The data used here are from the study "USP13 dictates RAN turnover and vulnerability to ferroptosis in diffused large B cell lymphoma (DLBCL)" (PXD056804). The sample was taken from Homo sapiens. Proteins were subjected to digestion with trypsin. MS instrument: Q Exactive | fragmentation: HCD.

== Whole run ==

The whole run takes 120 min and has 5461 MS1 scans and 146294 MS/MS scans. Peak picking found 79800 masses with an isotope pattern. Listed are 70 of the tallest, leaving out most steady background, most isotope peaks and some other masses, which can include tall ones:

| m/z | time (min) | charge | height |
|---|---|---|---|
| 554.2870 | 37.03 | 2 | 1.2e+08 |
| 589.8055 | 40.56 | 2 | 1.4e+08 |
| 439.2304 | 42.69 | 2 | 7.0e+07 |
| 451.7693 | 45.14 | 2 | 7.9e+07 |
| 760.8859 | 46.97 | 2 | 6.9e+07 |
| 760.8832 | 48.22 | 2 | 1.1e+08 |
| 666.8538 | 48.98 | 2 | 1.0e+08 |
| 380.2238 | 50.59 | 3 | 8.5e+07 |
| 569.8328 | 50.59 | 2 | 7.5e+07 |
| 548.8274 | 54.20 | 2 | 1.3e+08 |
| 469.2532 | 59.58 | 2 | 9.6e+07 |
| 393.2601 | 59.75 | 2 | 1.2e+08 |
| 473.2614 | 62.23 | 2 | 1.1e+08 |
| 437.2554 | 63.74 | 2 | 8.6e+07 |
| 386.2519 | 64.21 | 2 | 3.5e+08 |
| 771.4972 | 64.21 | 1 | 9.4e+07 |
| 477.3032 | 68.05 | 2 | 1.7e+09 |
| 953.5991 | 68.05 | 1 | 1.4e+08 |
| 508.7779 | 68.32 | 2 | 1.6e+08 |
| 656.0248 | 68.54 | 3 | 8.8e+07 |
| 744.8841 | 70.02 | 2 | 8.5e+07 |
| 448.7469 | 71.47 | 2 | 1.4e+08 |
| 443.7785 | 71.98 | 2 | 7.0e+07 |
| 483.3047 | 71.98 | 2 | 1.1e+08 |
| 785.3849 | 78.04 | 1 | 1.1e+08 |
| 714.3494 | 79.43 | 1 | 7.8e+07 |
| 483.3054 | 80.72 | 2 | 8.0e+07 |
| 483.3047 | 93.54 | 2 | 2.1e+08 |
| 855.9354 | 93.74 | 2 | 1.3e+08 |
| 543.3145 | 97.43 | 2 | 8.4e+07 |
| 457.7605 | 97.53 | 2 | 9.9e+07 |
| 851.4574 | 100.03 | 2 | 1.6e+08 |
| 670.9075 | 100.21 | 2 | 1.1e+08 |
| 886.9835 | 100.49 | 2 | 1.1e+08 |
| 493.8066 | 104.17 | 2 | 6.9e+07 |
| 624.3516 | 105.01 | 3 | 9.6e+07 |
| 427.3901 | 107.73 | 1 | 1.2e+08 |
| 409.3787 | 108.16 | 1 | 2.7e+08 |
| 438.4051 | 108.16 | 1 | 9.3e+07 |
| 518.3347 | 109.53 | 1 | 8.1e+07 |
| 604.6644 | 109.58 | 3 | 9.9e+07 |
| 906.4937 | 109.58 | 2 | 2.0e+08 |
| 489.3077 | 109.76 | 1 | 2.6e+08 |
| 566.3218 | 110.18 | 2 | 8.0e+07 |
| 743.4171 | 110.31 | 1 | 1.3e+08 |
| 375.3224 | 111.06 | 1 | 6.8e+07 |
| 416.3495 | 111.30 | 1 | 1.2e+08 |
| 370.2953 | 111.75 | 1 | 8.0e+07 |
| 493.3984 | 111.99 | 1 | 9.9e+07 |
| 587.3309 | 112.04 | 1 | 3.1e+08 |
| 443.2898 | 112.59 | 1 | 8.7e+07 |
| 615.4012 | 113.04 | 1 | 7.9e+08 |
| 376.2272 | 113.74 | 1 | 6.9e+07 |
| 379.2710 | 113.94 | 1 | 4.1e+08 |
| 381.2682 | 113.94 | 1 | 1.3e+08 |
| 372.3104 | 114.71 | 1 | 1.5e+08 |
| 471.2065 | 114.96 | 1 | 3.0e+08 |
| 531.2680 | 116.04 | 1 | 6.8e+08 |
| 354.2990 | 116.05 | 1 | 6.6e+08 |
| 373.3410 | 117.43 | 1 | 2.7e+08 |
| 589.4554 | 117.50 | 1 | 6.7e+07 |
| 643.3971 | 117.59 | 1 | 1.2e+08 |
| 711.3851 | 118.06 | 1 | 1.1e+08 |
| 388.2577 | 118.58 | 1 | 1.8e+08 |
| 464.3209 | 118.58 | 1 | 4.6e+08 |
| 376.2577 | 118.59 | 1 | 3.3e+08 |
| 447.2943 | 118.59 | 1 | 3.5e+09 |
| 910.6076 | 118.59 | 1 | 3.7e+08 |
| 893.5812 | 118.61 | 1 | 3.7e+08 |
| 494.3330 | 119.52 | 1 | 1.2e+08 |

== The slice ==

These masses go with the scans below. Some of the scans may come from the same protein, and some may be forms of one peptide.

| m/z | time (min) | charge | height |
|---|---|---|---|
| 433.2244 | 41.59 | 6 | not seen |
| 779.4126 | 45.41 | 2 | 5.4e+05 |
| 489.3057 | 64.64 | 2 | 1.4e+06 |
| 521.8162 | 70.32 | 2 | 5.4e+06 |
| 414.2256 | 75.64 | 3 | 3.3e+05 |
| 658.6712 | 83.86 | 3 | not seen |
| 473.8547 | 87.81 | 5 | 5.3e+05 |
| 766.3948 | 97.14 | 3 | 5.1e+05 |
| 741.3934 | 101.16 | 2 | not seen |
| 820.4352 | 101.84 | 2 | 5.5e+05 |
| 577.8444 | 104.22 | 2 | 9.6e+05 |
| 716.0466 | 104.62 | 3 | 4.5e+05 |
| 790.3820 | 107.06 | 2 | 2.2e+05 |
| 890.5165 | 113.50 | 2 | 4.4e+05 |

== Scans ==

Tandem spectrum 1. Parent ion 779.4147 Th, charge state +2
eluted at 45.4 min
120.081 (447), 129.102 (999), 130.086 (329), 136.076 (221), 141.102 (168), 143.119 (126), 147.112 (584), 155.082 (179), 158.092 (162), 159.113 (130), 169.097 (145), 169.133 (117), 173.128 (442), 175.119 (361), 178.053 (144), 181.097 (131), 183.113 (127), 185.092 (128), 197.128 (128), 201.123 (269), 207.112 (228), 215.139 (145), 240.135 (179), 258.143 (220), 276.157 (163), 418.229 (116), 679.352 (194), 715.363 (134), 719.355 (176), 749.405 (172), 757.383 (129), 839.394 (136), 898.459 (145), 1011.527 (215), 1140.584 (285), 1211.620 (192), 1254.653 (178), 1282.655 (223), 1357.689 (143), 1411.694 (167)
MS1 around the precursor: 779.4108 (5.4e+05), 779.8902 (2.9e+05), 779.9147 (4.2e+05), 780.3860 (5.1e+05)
Shortlist:
1. TVSPDRLELEAAQ[Deamidated]K: almost certain
Peaks accounted for: y1 = 147.112, y2 = 276.157, y4 = 418.229, y12 = 1357.689, y12++ = 679.352, b2 = 201.123, b8 = 898.459, b10 = 1140.584, b11 = 1211.620, b12 = 1282.655, b13 = 1411.694, y1-H2O = 129.102, y1-NH3 = 130.086, y2-H2O = 258.143, b2-H2O = 183.113, a2 = 173.128, a12 = 1254.653, int. SP = 185.092

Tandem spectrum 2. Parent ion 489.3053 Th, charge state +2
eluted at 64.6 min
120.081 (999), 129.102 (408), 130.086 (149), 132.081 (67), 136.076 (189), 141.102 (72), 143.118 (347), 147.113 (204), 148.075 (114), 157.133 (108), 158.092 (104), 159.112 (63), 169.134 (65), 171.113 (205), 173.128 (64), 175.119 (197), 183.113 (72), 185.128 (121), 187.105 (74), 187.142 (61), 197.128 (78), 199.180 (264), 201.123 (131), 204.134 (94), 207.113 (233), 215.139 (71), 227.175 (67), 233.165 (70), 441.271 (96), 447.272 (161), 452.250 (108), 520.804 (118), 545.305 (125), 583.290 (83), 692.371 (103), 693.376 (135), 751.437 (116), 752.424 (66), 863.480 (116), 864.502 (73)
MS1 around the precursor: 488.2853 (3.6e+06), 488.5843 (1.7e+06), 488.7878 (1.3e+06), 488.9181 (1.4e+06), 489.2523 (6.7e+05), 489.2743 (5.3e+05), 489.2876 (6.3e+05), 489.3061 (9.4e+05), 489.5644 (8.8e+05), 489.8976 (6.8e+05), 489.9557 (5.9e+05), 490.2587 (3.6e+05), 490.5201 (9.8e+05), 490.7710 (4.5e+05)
Shortlist:
1. LLGYVATLK: almost certain
Peaks accounted for: y1 = 147.113, y7 = 751.437, y8 = 864.502, b2 = 227.175, y1-H2O = 129.102, y1-NH3 = 130.086, a2 = 199.180, Y immonium = 136.076

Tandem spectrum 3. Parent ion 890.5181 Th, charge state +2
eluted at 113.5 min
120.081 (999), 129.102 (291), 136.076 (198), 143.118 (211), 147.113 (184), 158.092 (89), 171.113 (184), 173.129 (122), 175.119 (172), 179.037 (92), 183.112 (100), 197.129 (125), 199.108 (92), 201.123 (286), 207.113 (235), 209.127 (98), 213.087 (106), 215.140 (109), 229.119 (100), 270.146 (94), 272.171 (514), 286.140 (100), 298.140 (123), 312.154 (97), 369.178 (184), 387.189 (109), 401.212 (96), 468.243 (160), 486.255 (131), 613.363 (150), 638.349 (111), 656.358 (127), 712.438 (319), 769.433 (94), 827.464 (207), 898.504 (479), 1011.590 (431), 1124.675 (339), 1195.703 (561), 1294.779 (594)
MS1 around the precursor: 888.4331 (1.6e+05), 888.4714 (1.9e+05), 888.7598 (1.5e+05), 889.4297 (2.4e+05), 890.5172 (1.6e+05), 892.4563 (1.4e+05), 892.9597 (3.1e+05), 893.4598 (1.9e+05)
Shortlist:
1. GLDTVVALLADVVLQ[Deamidated]PR: almost certain
Peaks accounted for: y1 = 175.119, y2 = 272.171, y3 = 401.212, y5 = 613.363, y6 = 712.438, y7 = 827.464, y8 = 898.504, y9 = 1011.590, y10 = 1124.675, y11 = 1195.703, y12 = 1294.779, b2 = 171.113, b3 = 286.140, b4 = 387.189, b5 = 486.255, b7 = 656.358, b8 = 769.433, y1-NH3 = 158.092, b4-H2O = 369.178, b5-H2O = 468.243, b7-H2O = 638.349, a2 = 143.118, int. TV-CO = 173.129, int. TV-H2O = 183.112, int. TV = 201.123, int. LD = 229.119

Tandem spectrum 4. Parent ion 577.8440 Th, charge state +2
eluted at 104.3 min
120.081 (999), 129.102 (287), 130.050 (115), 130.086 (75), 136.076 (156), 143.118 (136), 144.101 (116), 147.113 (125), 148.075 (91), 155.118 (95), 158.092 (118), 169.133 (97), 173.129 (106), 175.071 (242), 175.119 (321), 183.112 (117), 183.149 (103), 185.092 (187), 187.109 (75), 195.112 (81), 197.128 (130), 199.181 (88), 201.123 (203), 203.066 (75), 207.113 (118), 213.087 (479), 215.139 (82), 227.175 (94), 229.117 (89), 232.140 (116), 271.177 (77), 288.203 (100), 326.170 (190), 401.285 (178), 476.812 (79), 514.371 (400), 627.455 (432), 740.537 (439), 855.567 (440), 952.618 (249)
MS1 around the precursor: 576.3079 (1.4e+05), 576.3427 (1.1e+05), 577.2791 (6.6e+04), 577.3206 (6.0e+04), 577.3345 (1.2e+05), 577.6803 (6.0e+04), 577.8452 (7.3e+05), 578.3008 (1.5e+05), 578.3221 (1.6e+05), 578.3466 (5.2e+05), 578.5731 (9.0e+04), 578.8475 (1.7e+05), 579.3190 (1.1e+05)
Shortlist:
1. DSPDLLLLLR: almost certain
Peaks accounted for: y1 = 175.119, y2 = 288.203, y3 = 401.285, y4 = 514.371, y5 = 627.455, y6 = 740.537, y7 = 855.567, y8 = 952.618, y8++ = 476.812, b2 = 203.066, y1-NH3 = 158.092, y2-NH3 = 271.177, a2 = 175.071, int. SP = 185.092, int. LL-CO = 199.181, int. DL-CO = 201.123, int. PD = 213.087, int. LL = 227.175, int. DL = 229.117, int. PDL = 326.170

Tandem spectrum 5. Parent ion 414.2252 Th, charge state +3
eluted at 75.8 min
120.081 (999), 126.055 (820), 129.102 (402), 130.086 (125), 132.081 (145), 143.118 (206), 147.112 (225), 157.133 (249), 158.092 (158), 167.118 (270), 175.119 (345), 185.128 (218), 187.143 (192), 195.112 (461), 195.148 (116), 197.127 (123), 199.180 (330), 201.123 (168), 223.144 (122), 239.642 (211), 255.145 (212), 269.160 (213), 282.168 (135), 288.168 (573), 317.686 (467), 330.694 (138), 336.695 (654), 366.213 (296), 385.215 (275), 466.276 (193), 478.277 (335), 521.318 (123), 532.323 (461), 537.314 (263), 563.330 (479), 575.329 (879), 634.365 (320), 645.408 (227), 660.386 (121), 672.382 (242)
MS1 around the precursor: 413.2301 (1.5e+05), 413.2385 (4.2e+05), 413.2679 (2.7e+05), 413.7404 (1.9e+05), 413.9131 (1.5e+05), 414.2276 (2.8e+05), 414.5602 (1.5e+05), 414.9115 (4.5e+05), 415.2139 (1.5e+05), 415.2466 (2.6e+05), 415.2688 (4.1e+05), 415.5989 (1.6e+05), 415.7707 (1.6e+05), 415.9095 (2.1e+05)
Shortlist:
1. EVSPAPAVAGQSK: about even
2. LADPGDREVLR: less likely
More than one sequence is compatible with the scan.
Peaks accounted for, assuming the first: y1 = 147.112, y7 = 660.386, y7++ = 330.694, y1-H2O = 129.102, y1-NH3 = 130.086, a2 = 201.123

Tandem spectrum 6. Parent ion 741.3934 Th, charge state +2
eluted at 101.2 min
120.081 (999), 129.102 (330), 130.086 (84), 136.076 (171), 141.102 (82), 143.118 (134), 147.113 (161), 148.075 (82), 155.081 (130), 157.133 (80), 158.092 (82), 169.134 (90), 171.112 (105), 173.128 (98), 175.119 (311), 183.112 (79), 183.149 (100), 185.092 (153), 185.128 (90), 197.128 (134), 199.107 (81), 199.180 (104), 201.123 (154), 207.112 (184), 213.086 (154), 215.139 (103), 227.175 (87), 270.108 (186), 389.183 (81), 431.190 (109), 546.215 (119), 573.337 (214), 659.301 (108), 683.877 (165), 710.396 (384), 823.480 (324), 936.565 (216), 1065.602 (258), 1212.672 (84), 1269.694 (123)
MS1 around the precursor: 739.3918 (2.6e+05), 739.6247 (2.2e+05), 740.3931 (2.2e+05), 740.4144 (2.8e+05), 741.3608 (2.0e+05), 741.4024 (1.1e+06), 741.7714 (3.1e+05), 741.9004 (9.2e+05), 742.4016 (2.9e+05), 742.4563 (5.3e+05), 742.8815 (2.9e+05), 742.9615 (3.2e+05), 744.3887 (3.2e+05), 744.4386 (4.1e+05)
Shortlist:
1. N[Deamidated]PGFEIIHGLLDR: almost certain
Peaks accounted for: y1 = 175.119, y5 = 573.337, y6 = 710.396, y7 = 823.480, y8 = 936.565, y9 = 1065.602, y10 = 1212.672, y11 = 1269.694, y12++ = 683.877, b2 = 213.086, b3 = 270.108, b5 = 546.215, b6 = 659.301, y1-NH3 = 158.092, a2 = 185.092, int. GL-CO = 143.118, int. PG = 155.081, int. GL = 171.112, int. II-CO = 199.180, int. II = 227.175, int. PGFE = 431.190, F immonium = 120.081

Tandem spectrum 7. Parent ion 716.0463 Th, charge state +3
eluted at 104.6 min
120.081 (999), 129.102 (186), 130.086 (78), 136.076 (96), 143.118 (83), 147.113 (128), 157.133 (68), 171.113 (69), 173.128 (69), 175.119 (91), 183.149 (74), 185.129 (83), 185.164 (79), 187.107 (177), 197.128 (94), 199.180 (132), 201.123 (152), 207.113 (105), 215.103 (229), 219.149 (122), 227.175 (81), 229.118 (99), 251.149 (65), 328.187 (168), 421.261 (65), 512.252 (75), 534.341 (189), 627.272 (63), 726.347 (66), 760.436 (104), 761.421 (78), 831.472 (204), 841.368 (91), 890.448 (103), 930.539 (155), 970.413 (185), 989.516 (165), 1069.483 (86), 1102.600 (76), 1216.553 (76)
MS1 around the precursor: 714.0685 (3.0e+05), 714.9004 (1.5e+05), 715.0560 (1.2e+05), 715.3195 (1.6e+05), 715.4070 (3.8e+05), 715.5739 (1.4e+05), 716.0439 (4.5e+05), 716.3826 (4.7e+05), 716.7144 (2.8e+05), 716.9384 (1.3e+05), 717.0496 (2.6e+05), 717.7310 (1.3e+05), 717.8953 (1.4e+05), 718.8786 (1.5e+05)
Shortlist:
1. LHLGIPEAVFVEDVDSFMK: highly likely
Peaks accounted for: y1 = 147.113, y4 = 512.252, y5 = 627.272, y6 = 726.347, y7 = 841.368, y8 = 970.413, y9 = 1069.483, y10 = 1216.553, b2 = 251.149, b4 = 421.261, b5 = 534.341, b7 = 760.436, b8 = 831.472, b9 = 930.539, y1-H2O = 129.102, y1-NH3 = 130.086, int. LG-CO = 143.118, int. LG = 171.113, int. DV-CO = 187.107, int. VE-CO = 201.123, int. DV = 215.103, int. VE = 229.118, F immonium = 120.081

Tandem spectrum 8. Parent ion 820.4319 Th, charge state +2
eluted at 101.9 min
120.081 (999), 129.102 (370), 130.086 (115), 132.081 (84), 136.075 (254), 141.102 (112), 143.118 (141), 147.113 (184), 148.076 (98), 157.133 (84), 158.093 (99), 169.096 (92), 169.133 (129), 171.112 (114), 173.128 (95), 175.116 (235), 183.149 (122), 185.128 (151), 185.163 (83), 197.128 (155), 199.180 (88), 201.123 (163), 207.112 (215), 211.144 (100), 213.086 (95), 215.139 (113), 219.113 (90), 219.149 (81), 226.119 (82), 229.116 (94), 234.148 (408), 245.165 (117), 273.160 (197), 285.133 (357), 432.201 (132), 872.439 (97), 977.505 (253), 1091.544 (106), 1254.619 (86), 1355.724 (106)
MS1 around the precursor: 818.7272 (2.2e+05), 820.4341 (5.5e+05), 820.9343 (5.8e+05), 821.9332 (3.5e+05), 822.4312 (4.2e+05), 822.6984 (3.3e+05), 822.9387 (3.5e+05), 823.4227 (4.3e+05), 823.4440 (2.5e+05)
Shortlist:
1. FHFIDIYLDELSK: highly likely
Peaks accounted for: y1 = 147.113, y2 = 234.148, y11 = 1355.724, b2 = 285.133, b3 = 432.201, y1-H2O = 129.102, y1-NH3 = 130.086, F immonium = 120.081, Y immonium = 136.075

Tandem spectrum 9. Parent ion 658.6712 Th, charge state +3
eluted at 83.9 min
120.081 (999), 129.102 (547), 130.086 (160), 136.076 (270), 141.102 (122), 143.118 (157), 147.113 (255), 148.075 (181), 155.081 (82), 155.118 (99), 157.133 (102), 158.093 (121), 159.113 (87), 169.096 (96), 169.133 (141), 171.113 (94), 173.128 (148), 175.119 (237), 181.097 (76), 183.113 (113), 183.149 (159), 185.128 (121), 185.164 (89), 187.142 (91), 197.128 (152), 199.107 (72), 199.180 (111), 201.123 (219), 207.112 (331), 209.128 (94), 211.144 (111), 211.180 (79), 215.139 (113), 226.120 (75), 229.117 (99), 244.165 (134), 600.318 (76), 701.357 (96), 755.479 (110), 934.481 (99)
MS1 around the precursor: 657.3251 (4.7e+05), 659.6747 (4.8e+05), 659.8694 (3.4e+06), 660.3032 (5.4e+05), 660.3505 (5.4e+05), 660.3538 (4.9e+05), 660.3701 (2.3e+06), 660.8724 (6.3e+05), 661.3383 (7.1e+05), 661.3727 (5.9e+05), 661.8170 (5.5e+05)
Shortlist:
1. QLM[Oxidation]KNTGVILANDANAER: about even
2. KVASTLTEEGGGGGGGGGSVAPK via the M+1 peak: less likely
More than one sequence is compatible with the scan.
Peaks accounted for, assuming the first: y1 = 175.119, y1-NH3 = 158.093

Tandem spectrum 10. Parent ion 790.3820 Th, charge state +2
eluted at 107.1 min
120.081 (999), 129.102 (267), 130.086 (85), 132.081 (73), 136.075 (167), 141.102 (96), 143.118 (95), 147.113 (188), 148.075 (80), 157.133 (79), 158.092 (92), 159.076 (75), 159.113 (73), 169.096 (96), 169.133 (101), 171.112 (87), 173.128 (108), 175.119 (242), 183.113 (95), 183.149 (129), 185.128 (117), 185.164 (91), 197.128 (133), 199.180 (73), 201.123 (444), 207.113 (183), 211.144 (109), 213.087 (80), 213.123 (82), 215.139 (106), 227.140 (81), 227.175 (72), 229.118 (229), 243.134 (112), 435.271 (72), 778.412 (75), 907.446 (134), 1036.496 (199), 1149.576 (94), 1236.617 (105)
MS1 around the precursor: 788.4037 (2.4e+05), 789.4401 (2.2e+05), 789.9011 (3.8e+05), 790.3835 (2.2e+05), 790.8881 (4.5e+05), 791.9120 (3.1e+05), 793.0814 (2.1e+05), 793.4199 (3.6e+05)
Shortlist:
1. N[Deamidated]LDSLEEDLDFLR: highly likely
Peaks accounted for: y1 = 175.119, y3 = 435.271, y6 = 778.412, y7 = 907.446, y8 = 1036.496, y9 = 1149.576, y10 = 1236.617, b2 = 229.118, y1-NH3 = 158.092, a2 = 201.123, int. LE-CO = 215.139, int. LE = 243.134, F immonium = 120.081

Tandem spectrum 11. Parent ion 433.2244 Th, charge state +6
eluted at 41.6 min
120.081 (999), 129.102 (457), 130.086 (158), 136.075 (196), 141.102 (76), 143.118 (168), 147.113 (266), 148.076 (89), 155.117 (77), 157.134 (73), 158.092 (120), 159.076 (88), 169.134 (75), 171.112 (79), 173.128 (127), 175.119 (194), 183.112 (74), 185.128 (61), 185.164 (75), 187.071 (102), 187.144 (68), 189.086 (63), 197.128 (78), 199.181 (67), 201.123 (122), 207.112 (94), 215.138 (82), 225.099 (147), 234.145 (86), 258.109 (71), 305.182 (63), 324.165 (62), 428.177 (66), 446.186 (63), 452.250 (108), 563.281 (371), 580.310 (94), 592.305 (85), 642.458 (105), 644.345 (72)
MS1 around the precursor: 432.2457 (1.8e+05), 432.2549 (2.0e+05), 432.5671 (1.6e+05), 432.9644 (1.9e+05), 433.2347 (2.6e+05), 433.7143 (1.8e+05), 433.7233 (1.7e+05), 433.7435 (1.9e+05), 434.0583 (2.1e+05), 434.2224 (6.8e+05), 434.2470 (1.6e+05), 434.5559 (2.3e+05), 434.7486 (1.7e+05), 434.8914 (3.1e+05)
Shortlist:
1. EKESALFSTELSVLHNFFSPSPK: less likely
2. LQVEHPVTEMITGTDLVEWQLR: less likely
More than one sequence is compatible with the scan.
Peaks accounted for, assuming the first: y1 = 147.113, y1-H2O = 129.102, y1-NH3 = 130.086, y6-H2O = 644.345, F immonium = 120.081

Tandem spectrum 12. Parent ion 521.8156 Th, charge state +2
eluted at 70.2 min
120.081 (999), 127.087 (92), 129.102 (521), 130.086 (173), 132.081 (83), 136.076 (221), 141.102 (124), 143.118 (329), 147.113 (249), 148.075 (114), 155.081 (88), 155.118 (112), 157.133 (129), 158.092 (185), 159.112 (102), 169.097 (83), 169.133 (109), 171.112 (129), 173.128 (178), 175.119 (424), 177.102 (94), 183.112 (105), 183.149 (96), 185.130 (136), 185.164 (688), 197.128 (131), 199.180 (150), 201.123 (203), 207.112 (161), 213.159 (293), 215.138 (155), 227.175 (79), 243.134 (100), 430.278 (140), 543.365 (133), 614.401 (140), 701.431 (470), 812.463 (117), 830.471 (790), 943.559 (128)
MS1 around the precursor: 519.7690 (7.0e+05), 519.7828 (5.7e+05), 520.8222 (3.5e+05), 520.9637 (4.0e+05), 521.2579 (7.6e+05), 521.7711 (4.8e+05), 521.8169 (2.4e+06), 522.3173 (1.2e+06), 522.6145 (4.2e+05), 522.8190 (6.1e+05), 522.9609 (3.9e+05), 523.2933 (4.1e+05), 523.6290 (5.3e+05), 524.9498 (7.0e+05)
Shortlist:
1. VLQ[Deamidated]SALAAIR: almost certain
Peaks accounted for: y1 = 175.119, y4 = 430.278, y5 = 543.365, y6 = 614.401, y7 = 701.431, y8 = 830.471, y9 = 943.559, b2 = 213.159, y1-NH3 = 158.092, y8-H2O = 812.463, a2 = 185.164, int. AL-CO = 157.133, int. AL = 185.130, int. LQ[Deamidated]-CO = 215.138, int. LQ[Deamidated] = 243.134

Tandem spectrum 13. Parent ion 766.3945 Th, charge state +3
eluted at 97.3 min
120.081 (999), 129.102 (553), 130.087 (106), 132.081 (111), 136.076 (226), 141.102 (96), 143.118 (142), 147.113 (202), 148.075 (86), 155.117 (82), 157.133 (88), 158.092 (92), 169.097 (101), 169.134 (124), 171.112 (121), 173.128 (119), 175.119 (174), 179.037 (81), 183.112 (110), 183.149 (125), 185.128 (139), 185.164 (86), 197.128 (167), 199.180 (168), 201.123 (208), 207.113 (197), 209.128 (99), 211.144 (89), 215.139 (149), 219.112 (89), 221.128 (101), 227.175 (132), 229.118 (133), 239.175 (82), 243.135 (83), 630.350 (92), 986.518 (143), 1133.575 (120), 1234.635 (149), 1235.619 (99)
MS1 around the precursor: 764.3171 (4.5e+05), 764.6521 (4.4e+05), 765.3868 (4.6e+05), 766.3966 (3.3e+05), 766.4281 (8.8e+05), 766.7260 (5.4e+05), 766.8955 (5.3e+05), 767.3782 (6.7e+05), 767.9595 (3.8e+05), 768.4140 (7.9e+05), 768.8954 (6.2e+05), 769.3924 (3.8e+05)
Shortlist:
1. FLGTVEKEATFSNPKTTSPNK via the M+1 peak: less likely
2. FLGTVEKEATFSNPKTTSPN[Deamidated]K: less likely
3. IINDDQSLYADVYLEDGLIK: less likely
Peaks accounted for, assuming the first: y1 = 147.113, y9 = 986.518, y1-H2O = 129.102, y1-NH3 = 130.087, F immonium = 120.081

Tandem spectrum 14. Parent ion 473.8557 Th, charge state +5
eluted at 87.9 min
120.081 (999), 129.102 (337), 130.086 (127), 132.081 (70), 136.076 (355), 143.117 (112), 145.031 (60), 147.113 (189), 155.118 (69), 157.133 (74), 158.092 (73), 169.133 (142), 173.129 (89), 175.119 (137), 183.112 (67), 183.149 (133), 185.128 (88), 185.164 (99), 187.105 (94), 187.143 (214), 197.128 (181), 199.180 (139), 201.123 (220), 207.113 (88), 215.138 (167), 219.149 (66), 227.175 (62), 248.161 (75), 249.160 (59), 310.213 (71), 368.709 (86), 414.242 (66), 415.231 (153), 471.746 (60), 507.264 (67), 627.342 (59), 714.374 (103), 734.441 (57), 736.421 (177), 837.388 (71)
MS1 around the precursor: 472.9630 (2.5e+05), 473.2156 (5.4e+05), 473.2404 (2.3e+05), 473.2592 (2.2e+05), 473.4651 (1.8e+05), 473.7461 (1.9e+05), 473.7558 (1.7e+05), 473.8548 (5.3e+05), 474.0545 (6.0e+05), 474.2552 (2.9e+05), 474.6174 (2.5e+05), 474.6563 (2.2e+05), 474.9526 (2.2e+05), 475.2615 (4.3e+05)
Shortlist:
1. LTLYDIAHTPGVAADLSHIETK: highly likely
Peaks accounted for: y1 = 147.113, y2 = 248.161, y5 = 627.342, y6 = 714.374, y8++ = 471.746, y9++ = 507.264, b2 = 215.138, y1-H2O = 129.102, y1-NH3 = 130.086, b2-H2O = 197.128, b3-H2O = 310.213, a2 = 187.143, Y immonium = 136.076

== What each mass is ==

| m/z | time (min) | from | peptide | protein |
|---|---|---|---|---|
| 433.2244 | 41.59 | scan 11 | EKESALFSTELSVLHNFFSPSPK (only a guess) | NELFB, if the peptide is right |
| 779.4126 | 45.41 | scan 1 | TVSPDRLELEAAQ[Deamidated]K | KPNB1 |
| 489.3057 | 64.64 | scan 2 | LLGYVATLK | CSDE1 |
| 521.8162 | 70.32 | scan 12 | VLQ[Deamidated]SALAAIR | ILF2 |
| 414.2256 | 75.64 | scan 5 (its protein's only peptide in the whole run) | EVSPAPAVAGQSK (uncertain) | SIPA1L3, if the peptide is right (rests on one peptide) |
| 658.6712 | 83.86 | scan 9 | QLM[Oxidation]KNTGVILANDANAER (uncertain) | NOP2, if the peptide is right |
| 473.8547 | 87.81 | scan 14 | LTLYDIAHTPGVAADLSHIETK | MDH2 |
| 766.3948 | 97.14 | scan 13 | FLGTVEKEATFSNPKTTSPNK via the M+1 peak (only a guess) | CSDE1, if the peptide is right |
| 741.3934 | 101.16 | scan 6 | N[Deamidated]PGFEIIHGLLDR | FARSB |
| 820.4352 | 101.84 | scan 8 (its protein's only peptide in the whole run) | FHFIDIYLDELSK | RRP1B (rests on one peptide) |
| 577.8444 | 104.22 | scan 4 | DSPDLLLLLR | NELFB |
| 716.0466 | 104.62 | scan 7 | LHLGIPEAVFVEDVDSFMK | VBP1 |
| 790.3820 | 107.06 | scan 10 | N[Deamidated]LDSLEEDLDFLR | VBP1 |
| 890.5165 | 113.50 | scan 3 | GLDTVVALLADVVLQ[Deamidated]PR | PMPCA |

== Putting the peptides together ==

- Scans 7 and 10: 2 peptides of Prefoldin subunit 3 (VBP1, P61758). These scans cover residues 21-39 and 154-166 of its 197 residues.